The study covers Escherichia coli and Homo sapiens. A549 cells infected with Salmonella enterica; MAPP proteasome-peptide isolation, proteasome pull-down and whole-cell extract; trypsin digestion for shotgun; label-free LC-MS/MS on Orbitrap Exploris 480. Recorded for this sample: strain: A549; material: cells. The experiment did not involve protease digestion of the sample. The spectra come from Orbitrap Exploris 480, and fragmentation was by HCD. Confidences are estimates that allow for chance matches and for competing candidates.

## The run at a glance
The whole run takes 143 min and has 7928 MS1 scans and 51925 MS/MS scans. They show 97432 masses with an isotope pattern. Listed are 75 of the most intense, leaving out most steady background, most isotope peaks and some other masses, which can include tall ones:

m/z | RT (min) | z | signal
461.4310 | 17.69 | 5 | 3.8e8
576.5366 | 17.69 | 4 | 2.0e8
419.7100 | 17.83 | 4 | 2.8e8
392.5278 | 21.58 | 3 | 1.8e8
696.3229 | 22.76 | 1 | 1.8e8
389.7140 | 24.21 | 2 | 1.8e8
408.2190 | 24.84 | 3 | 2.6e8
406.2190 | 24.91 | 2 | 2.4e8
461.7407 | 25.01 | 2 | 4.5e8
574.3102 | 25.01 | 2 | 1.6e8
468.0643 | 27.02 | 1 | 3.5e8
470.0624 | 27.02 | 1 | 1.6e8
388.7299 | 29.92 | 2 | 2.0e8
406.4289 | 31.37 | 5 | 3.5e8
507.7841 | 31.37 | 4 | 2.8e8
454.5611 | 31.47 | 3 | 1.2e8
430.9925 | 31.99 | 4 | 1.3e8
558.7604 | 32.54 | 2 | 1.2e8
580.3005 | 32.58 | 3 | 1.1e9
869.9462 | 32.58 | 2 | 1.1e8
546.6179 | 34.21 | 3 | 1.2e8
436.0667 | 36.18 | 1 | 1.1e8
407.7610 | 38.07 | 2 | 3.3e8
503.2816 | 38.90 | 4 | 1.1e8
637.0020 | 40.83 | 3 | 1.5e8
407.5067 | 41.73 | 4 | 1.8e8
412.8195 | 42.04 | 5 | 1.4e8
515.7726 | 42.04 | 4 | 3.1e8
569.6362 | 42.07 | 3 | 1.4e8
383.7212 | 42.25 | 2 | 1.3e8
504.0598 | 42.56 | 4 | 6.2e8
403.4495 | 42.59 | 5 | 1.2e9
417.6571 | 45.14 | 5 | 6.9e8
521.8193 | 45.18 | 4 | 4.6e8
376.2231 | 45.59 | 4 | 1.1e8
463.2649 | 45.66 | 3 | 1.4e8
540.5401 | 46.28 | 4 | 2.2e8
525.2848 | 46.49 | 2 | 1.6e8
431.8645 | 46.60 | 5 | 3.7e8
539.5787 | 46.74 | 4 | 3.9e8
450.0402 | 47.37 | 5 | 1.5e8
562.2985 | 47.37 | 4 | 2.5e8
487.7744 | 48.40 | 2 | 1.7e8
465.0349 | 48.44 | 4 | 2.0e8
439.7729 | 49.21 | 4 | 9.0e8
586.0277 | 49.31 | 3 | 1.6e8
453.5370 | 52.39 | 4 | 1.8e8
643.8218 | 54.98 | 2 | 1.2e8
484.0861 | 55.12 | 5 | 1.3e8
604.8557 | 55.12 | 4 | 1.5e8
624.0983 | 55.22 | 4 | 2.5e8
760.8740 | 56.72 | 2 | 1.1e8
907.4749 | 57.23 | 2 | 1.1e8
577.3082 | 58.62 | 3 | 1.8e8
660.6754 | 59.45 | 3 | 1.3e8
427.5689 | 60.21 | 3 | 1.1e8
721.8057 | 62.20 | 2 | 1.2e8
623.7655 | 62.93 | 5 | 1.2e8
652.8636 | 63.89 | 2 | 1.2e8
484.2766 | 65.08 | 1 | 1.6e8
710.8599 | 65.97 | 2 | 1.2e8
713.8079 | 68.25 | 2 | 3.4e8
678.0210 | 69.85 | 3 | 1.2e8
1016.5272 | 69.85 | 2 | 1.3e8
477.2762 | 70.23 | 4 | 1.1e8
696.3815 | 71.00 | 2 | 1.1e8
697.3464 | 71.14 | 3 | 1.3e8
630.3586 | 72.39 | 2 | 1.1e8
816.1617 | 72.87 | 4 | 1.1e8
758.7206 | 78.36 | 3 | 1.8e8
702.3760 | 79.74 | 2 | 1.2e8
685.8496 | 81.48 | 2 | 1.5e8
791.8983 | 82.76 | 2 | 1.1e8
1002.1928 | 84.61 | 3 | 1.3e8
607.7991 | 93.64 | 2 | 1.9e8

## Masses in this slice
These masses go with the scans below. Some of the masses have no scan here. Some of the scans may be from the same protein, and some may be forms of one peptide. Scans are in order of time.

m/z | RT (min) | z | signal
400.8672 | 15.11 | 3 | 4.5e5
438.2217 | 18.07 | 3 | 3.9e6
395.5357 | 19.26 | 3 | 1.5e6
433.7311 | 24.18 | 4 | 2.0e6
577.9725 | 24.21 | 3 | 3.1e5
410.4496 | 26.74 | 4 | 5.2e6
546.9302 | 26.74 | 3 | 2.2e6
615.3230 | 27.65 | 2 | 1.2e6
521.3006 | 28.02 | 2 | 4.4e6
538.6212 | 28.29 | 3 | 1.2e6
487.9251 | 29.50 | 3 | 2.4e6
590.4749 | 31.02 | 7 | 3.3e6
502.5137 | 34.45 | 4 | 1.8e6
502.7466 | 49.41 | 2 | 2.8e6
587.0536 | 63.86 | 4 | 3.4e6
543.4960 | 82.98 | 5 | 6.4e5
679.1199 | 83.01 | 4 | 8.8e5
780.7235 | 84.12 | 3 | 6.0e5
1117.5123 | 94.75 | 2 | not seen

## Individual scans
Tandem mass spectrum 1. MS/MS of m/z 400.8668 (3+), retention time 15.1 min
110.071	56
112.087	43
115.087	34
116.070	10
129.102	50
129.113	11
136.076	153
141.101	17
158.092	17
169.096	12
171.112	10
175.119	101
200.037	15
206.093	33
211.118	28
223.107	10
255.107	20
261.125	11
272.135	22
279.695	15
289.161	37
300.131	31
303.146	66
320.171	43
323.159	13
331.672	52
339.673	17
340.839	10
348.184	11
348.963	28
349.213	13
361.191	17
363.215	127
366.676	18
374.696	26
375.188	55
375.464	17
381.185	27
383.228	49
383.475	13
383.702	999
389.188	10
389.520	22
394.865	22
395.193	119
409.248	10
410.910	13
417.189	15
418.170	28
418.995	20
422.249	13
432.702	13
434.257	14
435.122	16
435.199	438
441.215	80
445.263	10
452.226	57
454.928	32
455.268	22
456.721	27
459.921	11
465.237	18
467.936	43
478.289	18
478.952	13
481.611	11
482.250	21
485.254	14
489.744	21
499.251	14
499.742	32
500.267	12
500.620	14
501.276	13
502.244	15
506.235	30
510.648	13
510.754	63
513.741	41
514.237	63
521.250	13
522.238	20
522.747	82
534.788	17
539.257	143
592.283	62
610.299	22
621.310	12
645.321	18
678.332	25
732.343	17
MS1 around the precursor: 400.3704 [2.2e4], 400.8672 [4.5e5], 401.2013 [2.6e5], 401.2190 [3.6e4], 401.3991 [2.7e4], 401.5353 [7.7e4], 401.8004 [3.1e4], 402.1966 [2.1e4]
Fragment matches:
175.119	y1
289.161	y2
452.226	y3
539.257	y4
348.184	y5^2+
383.702	y6^2+
441.215	y7^2+
320.171	b2
435.199	b3
506.235	b4
331.672	b5^2+
375.188	b6^2+
456.721	b7^2+
513.741	b8^2+
158.092	y1-NH3
272.135	y2-NH3
521.250	y4-H2O
261.125	y4-H2O^2+
678.332	y5-NH3
339.673	y5-NH3^2+
374.696	y6-H2O^2+
432.702	y7-NH3^2+
510.754	y8-NH3^2+
303.146	b2-NH3
417.189	b3-H2O
418.170	b3-NH3
323.159	b5-NH3^2+
732.343	b6-NH3
366.676	b6-NH3^2+
394.865	precursor-H2O^3+
395.193	precursor-NH3^3+
112.087	imm(R-NH3)
129.113	imm(R)
136.076	imm(Y)
Best hit: YRDARSYNR
Certainty: near certain, 99%
Runners-up: none in contention
Source protein: Proteasome subunit beta type-4 (PSMB4, P28070)

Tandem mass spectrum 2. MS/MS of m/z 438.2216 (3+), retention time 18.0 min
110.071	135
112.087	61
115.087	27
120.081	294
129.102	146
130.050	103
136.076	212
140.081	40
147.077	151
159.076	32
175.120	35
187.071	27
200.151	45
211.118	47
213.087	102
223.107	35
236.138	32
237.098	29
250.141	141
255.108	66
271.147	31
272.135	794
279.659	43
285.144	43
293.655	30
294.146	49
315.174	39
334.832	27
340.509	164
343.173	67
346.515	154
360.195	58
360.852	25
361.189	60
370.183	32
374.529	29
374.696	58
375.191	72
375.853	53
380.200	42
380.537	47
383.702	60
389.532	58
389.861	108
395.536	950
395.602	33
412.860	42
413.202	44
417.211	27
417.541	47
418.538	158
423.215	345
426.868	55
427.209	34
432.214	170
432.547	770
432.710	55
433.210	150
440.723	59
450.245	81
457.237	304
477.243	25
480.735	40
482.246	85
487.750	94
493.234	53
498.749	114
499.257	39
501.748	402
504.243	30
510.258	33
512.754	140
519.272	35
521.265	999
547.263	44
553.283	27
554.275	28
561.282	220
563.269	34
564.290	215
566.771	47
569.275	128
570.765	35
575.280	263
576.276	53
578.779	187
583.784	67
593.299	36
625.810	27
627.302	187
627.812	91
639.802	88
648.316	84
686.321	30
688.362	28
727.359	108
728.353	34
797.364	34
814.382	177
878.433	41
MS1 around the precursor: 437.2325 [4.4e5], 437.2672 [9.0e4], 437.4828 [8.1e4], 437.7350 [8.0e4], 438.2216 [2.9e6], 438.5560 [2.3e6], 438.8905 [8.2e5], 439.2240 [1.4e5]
Fragment matches:
147.077	y1
294.146	y2
450.245	y3
564.290	y4
727.359	y5
814.382	y6
521.265	y8^2+
578.779	y9^2+
272.135	b2
343.173	b3
250.141	b4^2+
293.655	b5^2+
375.191	b6^2+
432.214	b7^2+
510.258	b8^2+
583.784	b9^2+
130.050	y1-NH3
547.263	y4-NH3
797.364	y6-NH3
512.754	y8-NH3^2+
255.108	b2-NH3
482.246	b4-NH3
569.275	b5-NH3
285.144	b5-NH3^2+
501.748	b8-NH3^2+
575.280	b9-NH3^2+
315.174	a3
432.547	precursor-NH3^3+
159.076	internal DA-CO
187.071	internal DA
112.087	imm(R-NH3)
120.081	imm(F)
136.076	imm(Y)
Best hit: RDARSYNRFQ
Certainty: near certain, 99%
Runners-up: none in contention
Source protein: Proteasome subunit beta type-4 (PSMB4, P28070)

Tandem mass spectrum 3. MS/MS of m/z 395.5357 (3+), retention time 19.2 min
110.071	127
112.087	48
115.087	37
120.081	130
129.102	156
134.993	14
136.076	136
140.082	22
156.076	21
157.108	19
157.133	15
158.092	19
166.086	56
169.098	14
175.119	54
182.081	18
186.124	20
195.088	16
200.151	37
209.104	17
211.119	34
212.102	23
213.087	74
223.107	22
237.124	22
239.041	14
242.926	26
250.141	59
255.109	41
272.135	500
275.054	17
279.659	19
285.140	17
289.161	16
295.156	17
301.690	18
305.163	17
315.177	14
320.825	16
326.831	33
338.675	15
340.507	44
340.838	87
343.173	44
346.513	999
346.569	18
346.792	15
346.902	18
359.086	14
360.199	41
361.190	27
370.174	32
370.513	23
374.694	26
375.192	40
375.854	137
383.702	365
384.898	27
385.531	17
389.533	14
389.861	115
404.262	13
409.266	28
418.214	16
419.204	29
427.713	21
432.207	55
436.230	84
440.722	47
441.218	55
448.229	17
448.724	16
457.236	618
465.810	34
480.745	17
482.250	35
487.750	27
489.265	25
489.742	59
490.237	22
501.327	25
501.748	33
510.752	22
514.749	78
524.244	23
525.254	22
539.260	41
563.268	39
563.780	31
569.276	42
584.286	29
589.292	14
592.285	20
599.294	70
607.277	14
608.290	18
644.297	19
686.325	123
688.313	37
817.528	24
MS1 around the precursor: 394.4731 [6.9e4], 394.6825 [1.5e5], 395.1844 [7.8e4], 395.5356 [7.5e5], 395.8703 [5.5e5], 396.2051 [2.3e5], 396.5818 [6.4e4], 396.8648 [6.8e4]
Against scan 2, this peptide measures about 128.06 Da lighter. Shared peaks include that scan's b2, b3, b4^2+, b6^2+ and b7^2+. Moved by the same mass, divided by the ion's charge: that scan's y2 to 166.086 (y1 here), y4 to 436.230 (y3 here), y5 to 599.294 (y4 here), y6 to 686.325 (y5 here), y8^2+ to 457.236 (y7^2+ here).
Fragment matches:
166.086	y1
436.230	y3
599.294	y4
686.325	y5
457.236	y7^2+
514.749	y8^2+
272.135	b2
343.173	b3
250.141	b4^2+
375.192	b6^2+
432.207	b7^2+
305.163	y2-NH3
419.204	y3-NH3
448.229	y7-H2O^2+
448.724	y7-NH3^2+
255.109	b2-NH3
482.250	b4-NH3
569.276	b5-NH3
285.140	b5-NH3^2+
501.748	b8-NH3^2+
315.177	a3
389.533	precursor-H2O^3+
389.861	precursor-NH3^3+
112.087	imm(R-NH3)
120.081	imm(F)
136.076	imm(Y)
Best hit: RDARSYNRF
Certainty: near certain, 99%
Runners-up: none in contention
Source protein: Proteasome subunit beta type-4 (PSMB4, P28070)

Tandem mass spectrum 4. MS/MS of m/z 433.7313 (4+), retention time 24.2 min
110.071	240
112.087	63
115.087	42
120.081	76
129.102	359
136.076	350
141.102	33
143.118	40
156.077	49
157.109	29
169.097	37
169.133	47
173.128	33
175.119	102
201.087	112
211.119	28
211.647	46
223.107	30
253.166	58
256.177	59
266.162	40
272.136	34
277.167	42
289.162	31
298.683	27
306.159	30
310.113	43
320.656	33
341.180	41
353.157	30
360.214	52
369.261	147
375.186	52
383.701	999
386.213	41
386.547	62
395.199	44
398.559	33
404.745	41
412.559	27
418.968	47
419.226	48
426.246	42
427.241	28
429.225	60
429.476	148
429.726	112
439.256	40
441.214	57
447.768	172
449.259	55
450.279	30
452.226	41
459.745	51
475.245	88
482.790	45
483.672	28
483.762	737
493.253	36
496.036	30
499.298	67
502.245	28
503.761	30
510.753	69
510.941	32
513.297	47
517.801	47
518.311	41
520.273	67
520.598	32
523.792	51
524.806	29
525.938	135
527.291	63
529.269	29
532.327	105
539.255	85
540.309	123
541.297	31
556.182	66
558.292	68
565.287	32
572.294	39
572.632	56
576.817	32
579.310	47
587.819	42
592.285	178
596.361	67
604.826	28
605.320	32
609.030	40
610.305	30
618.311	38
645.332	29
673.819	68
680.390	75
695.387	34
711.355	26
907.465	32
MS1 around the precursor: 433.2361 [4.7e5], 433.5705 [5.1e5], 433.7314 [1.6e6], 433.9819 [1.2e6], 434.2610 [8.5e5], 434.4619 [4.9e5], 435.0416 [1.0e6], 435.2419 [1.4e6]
Compared with scan 1, the neutral mass is about 531.32 Da heavier. The peaks in common include that scan's y1, y2, y3, y4, y6^2+ and y7^2+.
Fragment matches:
175.119	y1
289.162	y2
452.226	y3
539.255	y4
383.701	y6^2+
441.214	y7^2+
525.938	y12^3+
256.177	b2
369.261	b3
532.327	b4
695.387	b5
426.246	b6^2+
483.762	b7^2+
398.559	b9^3+
157.109	y1-H2O
272.136	y2-NH3
375.186	y6-NH3^2+
510.753	y8-NH3^2+
592.285	y9-NH3^2+
673.819	y10-NH3^2+
120.081	b2-NH3^2+
475.245	b7-NH3^2+
429.225	precursor-H2O^4+
429.476	precursor-NH3^4+
112.087	imm(R-NH3)
136.076	imm(Y)
429.726	precursor-NH3^4+ isotope
Best hit: RVLYYRDARSYNR
Certainty: near certain, 99%
Runners-up: none in contention
Source protein: Proteasome subunit beta type-4 (PSMB4, P28070)

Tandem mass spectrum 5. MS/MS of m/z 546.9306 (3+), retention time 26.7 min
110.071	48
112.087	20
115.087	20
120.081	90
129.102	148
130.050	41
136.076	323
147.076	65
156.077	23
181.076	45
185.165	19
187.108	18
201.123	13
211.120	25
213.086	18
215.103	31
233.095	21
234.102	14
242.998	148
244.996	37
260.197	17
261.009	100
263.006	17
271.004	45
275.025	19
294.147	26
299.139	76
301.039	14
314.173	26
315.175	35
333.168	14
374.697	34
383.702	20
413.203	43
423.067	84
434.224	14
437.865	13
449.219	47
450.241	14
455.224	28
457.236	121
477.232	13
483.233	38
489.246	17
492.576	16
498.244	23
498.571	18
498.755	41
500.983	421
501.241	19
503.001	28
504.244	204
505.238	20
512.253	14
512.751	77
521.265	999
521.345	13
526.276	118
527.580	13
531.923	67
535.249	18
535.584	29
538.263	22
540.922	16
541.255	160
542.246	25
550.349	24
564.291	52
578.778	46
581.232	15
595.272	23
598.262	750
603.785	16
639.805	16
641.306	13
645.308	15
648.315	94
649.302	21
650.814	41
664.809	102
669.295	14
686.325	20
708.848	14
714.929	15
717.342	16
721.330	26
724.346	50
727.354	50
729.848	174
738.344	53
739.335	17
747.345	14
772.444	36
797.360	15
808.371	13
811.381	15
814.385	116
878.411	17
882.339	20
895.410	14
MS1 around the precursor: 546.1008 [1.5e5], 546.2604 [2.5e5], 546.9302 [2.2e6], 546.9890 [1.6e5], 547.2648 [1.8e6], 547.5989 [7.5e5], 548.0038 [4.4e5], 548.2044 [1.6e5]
Against scan 2, this peptide measures about 326.13 Da heavier. The peaks in common include that scan's y1, y2, y3, y4, y5, y6, y8^2+ and y9^2+. Moved by the same mass, divided by the ion's charge: scan 2's b2 to 598.262 (b4 here), b3 to 669.295 (b5 here), b4^2+ to 413.203 (b6^2+ here), b7^2+ to 595.272 (b9^2+ here).
Fragment matches:
147.076	y1
294.147	y2
450.241	y3
564.291	y4
727.354	y5
814.385	y6
521.265	y8^2+
578.778	y9^2+
492.576	y11^3+
483.233	b3
598.262	b4
669.295	b5
413.203	b6^2+
595.272	b9^2+
130.050	y1-NH3
797.360	y6-NH3
477.232	y7-NH3^2+
512.253	y8-H2O^2+
512.751	y8-NH3^2+
648.315	y10-NH3^2+
729.848	y11-NH3^2+
581.232	b4-NH3
808.371	b6-NH3
895.410	b7-NH3
664.809	b10-NH3^2+
738.344	b11-NH3^2+
299.139	a2
641.306	a5
540.922	precursor-H2O^3+
541.255	precursor-NH3^3+
315.175	internal ARS
112.087	imm(R-NH3)
120.081	imm(F)
136.076	imm(Y)
Best hit: YYRDARSYNRFQ
Certainty: near certain, 99%
Runners-up: none in contention
Source protein: Proteasome subunit beta type-4 (PSMB4, P28070)

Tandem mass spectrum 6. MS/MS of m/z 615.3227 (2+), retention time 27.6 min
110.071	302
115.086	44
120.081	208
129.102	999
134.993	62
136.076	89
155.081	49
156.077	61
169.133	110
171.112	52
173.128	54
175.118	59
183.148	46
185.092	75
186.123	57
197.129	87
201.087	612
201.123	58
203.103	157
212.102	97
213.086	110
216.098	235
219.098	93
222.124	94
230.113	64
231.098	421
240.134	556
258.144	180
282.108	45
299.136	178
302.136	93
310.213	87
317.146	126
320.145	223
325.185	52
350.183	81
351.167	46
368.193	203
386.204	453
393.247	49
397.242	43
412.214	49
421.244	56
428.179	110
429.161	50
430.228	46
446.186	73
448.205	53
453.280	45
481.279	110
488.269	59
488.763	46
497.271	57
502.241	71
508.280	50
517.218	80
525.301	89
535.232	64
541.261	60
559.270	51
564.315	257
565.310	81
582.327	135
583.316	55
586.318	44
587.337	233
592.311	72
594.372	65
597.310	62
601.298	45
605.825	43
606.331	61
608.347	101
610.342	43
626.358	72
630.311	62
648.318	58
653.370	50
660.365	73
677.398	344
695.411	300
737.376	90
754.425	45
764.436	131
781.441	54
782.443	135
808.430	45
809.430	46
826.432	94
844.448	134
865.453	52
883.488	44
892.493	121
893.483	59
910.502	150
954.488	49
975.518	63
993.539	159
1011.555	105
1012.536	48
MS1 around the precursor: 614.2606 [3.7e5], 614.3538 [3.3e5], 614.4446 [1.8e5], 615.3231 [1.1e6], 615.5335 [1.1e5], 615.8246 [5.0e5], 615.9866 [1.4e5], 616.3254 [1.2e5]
Fragment matches:
219.098	y2
320.145	y3
448.205	y4
535.232	y5
648.318	y6
844.448	y8
258.144	b2
386.204	b3
582.327	b5
695.411	b6
782.443	b7
910.502	b8
1011.555	b9
201.087	y2-H2O
302.136	y3-H2O
630.311	y6-H2O
826.432	y8-H2O
954.488	y9-H2O
240.134	b2-H2O
368.193	b3-H2O
564.315	b5-H2O
677.398	b6-H2O
764.436	b7-H2O
892.493	b8-H2O
893.483	b8-NH3
993.539	b9-H2O
497.271	b9-H2O^2+
169.133	internal PV-CO
173.128	internal LS-CO
197.129	internal PV
201.123	internal LS
203.103	internal TE-CO
212.102	internal QT-H2O
213.086	internal TE-H2O
216.098	internal SQ
230.113	internal QT
231.098	internal TE
299.136	internal SQT-H2O
310.213	internal PVL
317.146	internal SQT
325.185	internal QPV
430.228	internal LSQT
446.186	internal SQTE
453.280	internal KQPV
525.301	internal PVLSQ
Best hit: EKQPVLSQTEA
Certainty: near certain, 99%
Runners-up: none in contention
Source protein: Proteasome subunit beta type-4 (PSMB4, P28070)

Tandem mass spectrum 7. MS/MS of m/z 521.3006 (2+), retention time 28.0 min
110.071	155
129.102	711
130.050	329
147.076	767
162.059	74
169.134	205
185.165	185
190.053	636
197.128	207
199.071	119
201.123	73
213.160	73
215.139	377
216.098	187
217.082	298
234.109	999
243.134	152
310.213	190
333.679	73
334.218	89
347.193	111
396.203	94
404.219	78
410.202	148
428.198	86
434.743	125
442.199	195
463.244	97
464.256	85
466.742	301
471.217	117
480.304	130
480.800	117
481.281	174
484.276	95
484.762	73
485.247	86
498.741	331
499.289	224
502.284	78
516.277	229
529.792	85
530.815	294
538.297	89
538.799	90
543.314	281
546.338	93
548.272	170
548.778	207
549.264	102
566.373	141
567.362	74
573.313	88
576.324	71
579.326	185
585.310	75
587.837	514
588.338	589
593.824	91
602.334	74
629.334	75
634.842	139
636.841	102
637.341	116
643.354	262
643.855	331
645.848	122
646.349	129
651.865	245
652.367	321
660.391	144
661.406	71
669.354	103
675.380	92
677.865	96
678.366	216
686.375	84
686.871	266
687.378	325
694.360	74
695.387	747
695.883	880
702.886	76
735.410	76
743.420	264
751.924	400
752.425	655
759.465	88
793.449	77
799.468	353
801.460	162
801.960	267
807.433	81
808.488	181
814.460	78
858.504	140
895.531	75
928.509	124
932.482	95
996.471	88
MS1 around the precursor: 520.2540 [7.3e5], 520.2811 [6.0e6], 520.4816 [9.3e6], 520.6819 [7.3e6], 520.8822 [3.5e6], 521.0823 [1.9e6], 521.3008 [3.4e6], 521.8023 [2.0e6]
Fragment matches:
147.076	y1
234.109	y2
347.193	y3
543.314	y5
799.468	y7
928.509	y8
243.134	b2
499.289	b4
808.488	b7
895.531	b8
130.050	y1-NH3
216.098	y2-H2O
217.082	y2-NH3
481.281	b4-H2O
215.139	a2
310.213	internal PVL
Best hit: LEKQPVLSQ
Certainty: near certain, 99%
Runners-up: none in contention
Source protein: Proteasome subunit beta type-4 (PSMB4, P28070)

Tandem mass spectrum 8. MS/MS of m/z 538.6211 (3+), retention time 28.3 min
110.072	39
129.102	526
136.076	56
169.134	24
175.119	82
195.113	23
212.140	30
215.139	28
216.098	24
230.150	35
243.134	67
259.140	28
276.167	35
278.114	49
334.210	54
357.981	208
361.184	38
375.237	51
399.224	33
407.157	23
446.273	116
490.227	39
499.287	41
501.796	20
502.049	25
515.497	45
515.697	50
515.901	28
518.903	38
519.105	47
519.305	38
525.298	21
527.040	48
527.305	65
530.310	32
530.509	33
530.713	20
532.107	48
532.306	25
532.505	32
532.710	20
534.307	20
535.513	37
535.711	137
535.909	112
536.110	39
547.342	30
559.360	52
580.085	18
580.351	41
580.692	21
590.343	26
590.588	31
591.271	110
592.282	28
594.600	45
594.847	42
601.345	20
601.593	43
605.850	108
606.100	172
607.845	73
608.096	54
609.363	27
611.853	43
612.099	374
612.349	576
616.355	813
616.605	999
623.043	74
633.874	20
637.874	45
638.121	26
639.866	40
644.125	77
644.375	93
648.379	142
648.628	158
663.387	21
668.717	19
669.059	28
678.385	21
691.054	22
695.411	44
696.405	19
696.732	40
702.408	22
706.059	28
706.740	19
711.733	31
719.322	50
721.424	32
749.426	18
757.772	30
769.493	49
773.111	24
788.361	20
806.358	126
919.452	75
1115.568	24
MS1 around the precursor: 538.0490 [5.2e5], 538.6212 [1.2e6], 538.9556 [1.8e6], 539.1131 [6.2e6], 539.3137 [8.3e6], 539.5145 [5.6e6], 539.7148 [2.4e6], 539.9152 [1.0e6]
Compared with scan 7, this peptide measures about 572.25 Da heavier. Shared peaks include that scan's b2 and b4. Moved by the same mass: that scan's y1 to 719.322 (y6 here), y2 to 806.358 (y7 here), y3 to 919.452 (y8 here), y5 to 1115.568 (y10 here).
Fragment matches:
361.184	y3
490.227	y4
591.271	y5
719.322	y6
806.358	y7
919.452	y8
1115.568	y10
243.134	b2
499.287	b4
695.411	b6
788.361	y7-H2O
678.385	b6-NH3
215.139	a2
Best hit: LEKQPVLSQTEARD
Certainty: very likely, 90%
Runners-up: none in contention
Source protein: Proteasome subunit beta type-4 (PSMB4, P28070)

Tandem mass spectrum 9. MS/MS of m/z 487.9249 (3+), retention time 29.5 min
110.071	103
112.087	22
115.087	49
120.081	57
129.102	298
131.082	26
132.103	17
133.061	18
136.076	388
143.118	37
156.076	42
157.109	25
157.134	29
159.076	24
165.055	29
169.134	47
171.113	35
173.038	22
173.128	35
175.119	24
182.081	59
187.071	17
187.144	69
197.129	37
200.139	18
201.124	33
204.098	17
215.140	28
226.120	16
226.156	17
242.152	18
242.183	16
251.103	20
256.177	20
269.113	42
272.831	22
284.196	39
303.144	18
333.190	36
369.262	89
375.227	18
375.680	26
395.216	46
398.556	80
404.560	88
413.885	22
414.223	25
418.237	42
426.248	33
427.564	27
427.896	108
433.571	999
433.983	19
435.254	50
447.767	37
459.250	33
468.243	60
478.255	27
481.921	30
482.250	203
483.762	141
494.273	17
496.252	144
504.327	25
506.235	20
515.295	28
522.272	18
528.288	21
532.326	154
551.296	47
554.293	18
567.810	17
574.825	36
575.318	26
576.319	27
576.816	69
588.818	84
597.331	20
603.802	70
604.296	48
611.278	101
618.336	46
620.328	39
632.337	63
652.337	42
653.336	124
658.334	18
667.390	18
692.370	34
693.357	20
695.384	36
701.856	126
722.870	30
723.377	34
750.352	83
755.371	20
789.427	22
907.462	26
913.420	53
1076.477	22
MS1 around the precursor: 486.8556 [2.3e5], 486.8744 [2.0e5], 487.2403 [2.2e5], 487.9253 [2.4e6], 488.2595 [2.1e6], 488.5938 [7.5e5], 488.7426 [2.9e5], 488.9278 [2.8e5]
Compared with scan 4, the neutral mass is about 270.14 Da lighter. The peaks in common include that scan's b2, b3, b4, b5, b6^2+ and b7^2+. Moved by the same mass: scan 4's y3 to 182.081 (y1 here), y4 to 269.113 (y2 here).
Fragment matches:
182.081	y1
269.113	y2
496.252	y4
611.278	y5
603.802	y9^2+
653.336	y10^2+
256.177	b2
369.262	b3
532.326	b4
695.384	b5
426.248	b6^2+
483.762	b7^2+
597.331	b9^2+
251.103	y2-H2O
750.352	y6-NH3
375.680	y6-NH3^2+
913.420	y7-NH3
1076.477	y8-NH3
120.081	b2-NH3^2+
515.295	b4-NH3
588.818	b9-NH3^2+
632.337	b10-NH3^2+
504.327	a4
667.390	a5
481.921	precursor-H2O^3+
482.250	precursor-NH3^3+
506.235	internal YRDA
112.087	imm(R-NH3)
136.076	imm(Y)
Best hit: RVLYYRDARSY
Certainty: near certain, 99%
Runners-up: none in contention
Source protein: Proteasome subunit beta type-4 (PSMB4, P28070)

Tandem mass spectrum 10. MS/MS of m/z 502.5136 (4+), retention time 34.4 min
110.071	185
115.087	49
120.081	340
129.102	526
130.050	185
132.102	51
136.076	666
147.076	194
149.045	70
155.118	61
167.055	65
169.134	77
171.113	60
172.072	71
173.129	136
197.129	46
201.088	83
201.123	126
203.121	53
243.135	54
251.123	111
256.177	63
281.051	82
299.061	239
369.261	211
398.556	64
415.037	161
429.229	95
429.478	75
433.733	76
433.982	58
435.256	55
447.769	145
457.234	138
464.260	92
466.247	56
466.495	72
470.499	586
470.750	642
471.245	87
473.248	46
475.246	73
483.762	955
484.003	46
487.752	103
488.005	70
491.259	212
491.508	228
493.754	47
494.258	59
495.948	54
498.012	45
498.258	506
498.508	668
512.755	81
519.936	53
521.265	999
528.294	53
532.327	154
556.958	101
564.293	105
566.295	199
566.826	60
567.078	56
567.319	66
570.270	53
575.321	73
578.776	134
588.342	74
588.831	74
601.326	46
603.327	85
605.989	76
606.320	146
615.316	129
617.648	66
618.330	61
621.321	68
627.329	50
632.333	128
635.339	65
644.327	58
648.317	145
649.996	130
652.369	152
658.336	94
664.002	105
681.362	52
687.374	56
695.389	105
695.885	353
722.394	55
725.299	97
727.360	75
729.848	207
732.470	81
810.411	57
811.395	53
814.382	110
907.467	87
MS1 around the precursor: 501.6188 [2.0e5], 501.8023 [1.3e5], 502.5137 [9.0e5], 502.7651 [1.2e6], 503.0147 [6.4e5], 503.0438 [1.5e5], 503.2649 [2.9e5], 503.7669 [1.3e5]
Against scan 4, this peptide measures about 275.13 Da heavier. Shared peaks include scan 4's b2, b3, b4, b5, b7^2+ and b9^3+. Moved by the same mass, divided by the ion's charge: that scan's y2 to 564.293 (y4 here), y4 to 814.382 (y6 here), y6^2+ to 521.265 (y8^2+ here), y7^2+ to 578.776 (y9^2+ here), y12^3+ to 617.648 (y14^3+ here).
Fragment matches:
147.076	y1
564.293	y4
814.382	y6
521.265	y8^2+
578.776	y9^2+
617.648	y14^3+
256.177	b2
369.261	b3
532.327	b4
695.389	b5
483.762	b7^2+
398.556	b9^3+
519.936	b12^3+
130.050	y1-NH3
512.755	y8-NH3^2+
570.270	y9-NH3^2+
648.317	y10-NH3^2+
729.848	y11-NH3^2+
120.081	b2-NH3^2+
475.246	b7-NH3^2+
632.333	b10-NH3^2+
498.012	precursor-H2O^4+
498.258	precursor-NH3^4+
136.076	imm(Y)
498.508	precursor-NH3^4+ isotope
Best hit: RVLYYRDARSYNRFQ
Certainty: near certain, 99%
Runners-up: none in contention
Source protein: Proteasome subunit beta type-4 (PSMB4, P28070)

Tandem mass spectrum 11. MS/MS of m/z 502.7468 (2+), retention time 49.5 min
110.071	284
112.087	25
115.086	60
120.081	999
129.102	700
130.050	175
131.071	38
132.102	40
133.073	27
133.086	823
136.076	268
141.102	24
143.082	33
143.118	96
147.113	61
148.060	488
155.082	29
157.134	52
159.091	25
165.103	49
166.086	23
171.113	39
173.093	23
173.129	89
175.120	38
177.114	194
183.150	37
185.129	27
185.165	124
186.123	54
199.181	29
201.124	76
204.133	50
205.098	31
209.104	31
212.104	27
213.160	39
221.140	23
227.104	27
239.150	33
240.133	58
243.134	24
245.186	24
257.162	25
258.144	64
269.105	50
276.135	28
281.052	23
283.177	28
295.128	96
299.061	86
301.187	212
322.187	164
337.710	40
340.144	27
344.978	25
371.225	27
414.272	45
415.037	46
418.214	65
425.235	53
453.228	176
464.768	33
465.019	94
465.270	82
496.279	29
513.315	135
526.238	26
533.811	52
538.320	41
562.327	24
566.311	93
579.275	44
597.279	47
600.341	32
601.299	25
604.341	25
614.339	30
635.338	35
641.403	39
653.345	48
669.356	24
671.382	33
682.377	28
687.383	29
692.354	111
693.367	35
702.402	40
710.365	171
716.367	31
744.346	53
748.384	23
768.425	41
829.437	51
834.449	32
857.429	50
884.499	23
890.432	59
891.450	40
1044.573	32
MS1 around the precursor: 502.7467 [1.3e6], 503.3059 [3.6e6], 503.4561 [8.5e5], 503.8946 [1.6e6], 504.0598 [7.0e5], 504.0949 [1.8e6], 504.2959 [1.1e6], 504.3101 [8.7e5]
Fragment matches:
148.060	y1
295.128	y2
185.129	b2
322.187	b3
453.228	b4
566.311	b5
653.345	b6
710.365	b7
857.429	b8
130.050	y1-H2O
635.338	b6-H2O
692.354	b7-H2O
157.134	a2
425.235	a4
538.320	a5
829.437	a8
240.133	internal ISG-H2O
258.144	internal ISG
340.144	internal AHM
110.071	imm(H)
120.081	imm(F)
Best hit: IAHMISGFE
Certainty: near certain, 99%
Runners-up: none in contention
Source protein: Proteasome subunit beta type-4 (PSMB4, P28070)

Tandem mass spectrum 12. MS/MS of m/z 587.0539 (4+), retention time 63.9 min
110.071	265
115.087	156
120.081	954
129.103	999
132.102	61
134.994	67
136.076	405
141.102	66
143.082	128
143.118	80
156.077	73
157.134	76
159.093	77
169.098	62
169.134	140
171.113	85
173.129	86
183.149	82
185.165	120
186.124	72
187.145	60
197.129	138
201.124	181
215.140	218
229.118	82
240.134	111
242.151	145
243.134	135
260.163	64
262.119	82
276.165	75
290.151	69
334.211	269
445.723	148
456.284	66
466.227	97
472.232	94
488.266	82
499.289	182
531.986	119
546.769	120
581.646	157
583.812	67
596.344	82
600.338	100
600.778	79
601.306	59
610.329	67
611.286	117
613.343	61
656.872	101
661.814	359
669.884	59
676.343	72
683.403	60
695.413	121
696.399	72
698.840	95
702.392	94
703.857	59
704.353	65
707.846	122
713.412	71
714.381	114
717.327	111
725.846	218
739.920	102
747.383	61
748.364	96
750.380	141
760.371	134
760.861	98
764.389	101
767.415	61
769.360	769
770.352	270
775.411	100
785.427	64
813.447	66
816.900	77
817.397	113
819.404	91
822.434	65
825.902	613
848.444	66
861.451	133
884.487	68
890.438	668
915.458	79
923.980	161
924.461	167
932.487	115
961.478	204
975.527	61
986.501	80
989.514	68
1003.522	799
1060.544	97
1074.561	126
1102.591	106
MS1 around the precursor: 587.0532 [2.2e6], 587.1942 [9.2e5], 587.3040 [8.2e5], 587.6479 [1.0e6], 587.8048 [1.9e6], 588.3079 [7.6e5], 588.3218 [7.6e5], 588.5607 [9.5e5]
Compared with scan 8, the neutral mass is about 731.35 Da heavier. The peaks in common include that scan's b2, b4 and b6.
Fragment matches:
546.769	y9^2+
611.286	y10^2+
661.814	y11^2+
725.846	y12^2+
769.360	y13^2+
825.902	y14^2+
243.134	b2
499.289	b4
596.344	b5
695.413	b6
717.327	y12-NH3^2+
816.900	y14-H2O^2+
817.397	y14-NH3^2+
915.458	y16-NH3^2+
215.140	a2
Best hit: LEKQPVLSQTEARDLVERCM
Certainty: very likely, 90%
Runners-up: none in contention
Source protein: Proteasome subunit beta type-4 (PSMB4, P28070)

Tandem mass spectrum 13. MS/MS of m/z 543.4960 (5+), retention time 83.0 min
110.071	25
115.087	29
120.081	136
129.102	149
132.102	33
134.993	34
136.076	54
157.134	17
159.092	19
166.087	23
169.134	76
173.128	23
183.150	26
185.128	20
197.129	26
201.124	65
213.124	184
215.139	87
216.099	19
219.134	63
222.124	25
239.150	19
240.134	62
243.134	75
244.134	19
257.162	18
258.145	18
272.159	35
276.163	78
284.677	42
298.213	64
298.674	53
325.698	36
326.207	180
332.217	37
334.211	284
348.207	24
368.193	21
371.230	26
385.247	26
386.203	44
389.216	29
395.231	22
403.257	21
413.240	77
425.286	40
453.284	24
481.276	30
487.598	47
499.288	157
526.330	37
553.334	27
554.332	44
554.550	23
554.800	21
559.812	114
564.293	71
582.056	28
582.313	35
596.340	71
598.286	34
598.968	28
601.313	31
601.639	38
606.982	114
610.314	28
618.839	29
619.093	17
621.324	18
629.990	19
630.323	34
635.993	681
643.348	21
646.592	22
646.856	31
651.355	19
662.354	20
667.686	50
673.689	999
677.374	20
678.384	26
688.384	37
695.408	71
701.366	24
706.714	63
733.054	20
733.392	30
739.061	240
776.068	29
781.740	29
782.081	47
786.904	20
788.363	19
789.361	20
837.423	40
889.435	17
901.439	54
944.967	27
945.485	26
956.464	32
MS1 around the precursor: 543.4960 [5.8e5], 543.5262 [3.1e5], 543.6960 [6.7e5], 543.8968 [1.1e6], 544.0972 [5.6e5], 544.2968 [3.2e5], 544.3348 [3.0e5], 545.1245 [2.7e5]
Compared with scan 12, this peptide measures about 368.26 Da heavier. Recurring here: that scan's b2, b4, b5 and b6.
Fragment matches:
132.102	y1
621.324	y5
389.216	y6^2+
559.812	y9^2+
487.598	y12^3+
564.293	y14^3+
606.982	y15^3+
635.993	y16^3+
673.689	y17^3+
706.714	y18^3+
739.061	y19^3+
781.740	y20^3+
243.134	b2
371.230	b3
499.288	b4
596.340	b5
298.674	b5^2+
695.408	b6
348.207	b6^2+
889.435	y7-NH3
786.904	y13-NH3^2+
837.423	y14-NH3^2+
944.967	y16-NH3^2+
481.276	b4-H2O
678.384	b6-NH3
215.139	a2
169.134	internal PV-CO
173.128	internal LS-CO
197.129	internal PV
201.124	internal LS
216.099	internal SQ
240.134	internal EK-H2O
257.162	internal KQ
258.145	internal EK
368.193	internal EKQ-H2O
386.203	internal EKQ
453.284	internal KQPV
782.081	y20^3+ isotope
Best hit: LEKQPVLSQTEARDLVERCMRVL
Certainty: near certain, 99%
Runners-up: none in contention
Source protein: Proteasome subunit beta type-4 (PSMB4, P28070)

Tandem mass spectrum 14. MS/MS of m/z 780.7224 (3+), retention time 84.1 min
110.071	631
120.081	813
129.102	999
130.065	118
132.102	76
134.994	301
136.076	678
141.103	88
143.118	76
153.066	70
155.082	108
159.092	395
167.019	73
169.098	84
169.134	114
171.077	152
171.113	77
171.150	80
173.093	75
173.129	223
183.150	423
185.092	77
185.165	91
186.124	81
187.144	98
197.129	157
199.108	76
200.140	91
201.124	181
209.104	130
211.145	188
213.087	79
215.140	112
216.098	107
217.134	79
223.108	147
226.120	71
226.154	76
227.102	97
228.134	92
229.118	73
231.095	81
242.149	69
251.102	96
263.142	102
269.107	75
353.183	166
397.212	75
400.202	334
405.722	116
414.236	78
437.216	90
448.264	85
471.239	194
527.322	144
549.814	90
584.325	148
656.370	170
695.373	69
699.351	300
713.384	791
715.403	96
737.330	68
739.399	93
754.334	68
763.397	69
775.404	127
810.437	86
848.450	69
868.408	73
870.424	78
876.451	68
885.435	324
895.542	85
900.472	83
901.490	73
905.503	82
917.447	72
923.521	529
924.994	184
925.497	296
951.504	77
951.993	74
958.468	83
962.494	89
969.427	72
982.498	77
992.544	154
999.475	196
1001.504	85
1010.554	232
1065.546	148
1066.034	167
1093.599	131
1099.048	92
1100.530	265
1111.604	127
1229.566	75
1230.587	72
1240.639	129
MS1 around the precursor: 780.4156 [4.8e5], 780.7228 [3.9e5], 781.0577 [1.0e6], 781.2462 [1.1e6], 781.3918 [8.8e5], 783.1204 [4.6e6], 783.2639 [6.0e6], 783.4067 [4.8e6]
Fragment matches:
132.102	y1
263.142	y2
400.202	y3
471.239	y4
584.325	y5
699.351	y6
885.435	y7
999.475	y8
1100.530	y9
1229.566	y10
186.124	b2
414.236	b4
527.322	b5
656.370	b6
713.384	b7
810.437	b8
405.722	b8^2+
923.521	b9
1010.554	b10
1111.604	b11
1240.639	b12
169.098	b2-NH3
397.212	b4-NH3
199.108	b4-NH3^2+
695.373	b7-H2O
905.503	b9-H2O
992.544	b10-H2O
1093.599	b11-H2O
437.216	internal DIAH
110.071	imm(H)
159.092	imm(W)
Best hit: KGVEIEGPLSTETNWDIAHMI
Certainty: near certain, 99%
Runners-up: none in contention
Source protein: Proteasome subunit beta type-4 (PSMB4, P28070)

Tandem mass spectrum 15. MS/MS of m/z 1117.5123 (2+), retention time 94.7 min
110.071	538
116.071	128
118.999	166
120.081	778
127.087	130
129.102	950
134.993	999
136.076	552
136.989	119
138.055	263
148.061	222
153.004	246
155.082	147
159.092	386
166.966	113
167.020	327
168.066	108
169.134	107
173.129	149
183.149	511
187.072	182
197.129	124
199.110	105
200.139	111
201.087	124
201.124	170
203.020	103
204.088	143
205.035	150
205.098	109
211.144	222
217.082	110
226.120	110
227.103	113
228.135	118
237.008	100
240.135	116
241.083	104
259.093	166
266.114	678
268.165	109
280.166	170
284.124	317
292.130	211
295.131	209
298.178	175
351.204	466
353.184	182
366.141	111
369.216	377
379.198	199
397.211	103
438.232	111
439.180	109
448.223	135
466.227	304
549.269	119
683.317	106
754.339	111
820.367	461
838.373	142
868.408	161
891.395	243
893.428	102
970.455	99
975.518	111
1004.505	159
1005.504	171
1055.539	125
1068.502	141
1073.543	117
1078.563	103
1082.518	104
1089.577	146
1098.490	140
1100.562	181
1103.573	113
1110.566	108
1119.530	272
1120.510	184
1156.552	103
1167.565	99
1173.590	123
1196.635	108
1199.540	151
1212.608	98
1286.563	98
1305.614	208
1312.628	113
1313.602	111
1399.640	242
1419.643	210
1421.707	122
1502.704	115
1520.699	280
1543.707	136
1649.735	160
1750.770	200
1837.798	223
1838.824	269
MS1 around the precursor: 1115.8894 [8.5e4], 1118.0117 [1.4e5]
Fragment matches:
148.061	y1
295.131	y2
439.180	y4
683.317	y6
820.367	y7
891.395	y8
1004.505	y9
1119.530	y10
1305.614	y11
1419.643	y12
1520.699	y13
1649.735	y14
1750.770	y15
1837.798	y16
187.072	b2
284.124	b3
397.211	b4
970.455	b18^2+
1502.704	y13-H2O
266.114	b3-H2O
379.198	b4-H2O
466.227	b5-H2O
1098.490	b10-NH3
369.216	a4
268.165	internal GPL
280.166	internal PLS-H2O
292.130	internal SGF
298.178	internal PLS
110.071	imm(H)
120.081	imm(F)
159.092	imm(W)
1005.504	y9 isotope
Best hit: EGPLSTETNWDIAHMISGFE
Certainty: near certain, 99%
Runners-up: none in contention
Source protein: Proteasome subunit beta type-4 (PSMB4, P28070)

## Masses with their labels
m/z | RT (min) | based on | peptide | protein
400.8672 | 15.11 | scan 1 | YRDARSYNR | PSMB4
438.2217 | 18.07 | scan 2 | RDARSYNRFQ | PSMB4
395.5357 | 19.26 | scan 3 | RDARSYNRF | PSMB4
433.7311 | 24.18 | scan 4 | RVLYYRDARSYNR | PSMB4
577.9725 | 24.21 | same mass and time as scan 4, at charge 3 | RVLYYRDARSYNR | PSMB4
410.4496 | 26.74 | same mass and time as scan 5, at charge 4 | YYRDARSYNRFQ | PSMB4
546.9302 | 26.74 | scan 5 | YYRDARSYNRFQ | PSMB4
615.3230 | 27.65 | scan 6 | EKQPVLSQTEA | PSMB4
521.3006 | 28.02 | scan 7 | LEKQPVLSQ | PSMB4
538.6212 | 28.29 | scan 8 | LEKQPVLSQTEARD | PSMB4
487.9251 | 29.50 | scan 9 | RVLYYRDARSY | PSMB4
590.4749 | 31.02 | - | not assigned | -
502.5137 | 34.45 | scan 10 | RVLYYRDARSYNRFQ | PSMB4
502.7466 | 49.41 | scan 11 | IAHMISGFE | PSMB4
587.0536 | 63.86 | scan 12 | LEKQPVLSQTEARDLVERCM | PSMB4
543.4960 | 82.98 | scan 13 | LEKQPVLSQTEARDLVERCMRVL | PSMB4
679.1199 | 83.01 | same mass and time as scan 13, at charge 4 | LEKQPVLSQTEARDLVERCMRVL | PSMB4
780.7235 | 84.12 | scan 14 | KGVEIEGPLSTETNWDIAHMI | PSMB4
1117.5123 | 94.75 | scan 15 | EGPLSTETNWDIAHMISGFE | PSMB4

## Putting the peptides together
- Scans 1, 2, 3, 4, 5, 6, 7, 8, 9, 10, 11, 12, 13, 14 and 15: 15 peptides of Proteasome subunit beta type-4 (PSMB4, P28070). These scans cover residues 199-233 and 240-264 of its 264 residues.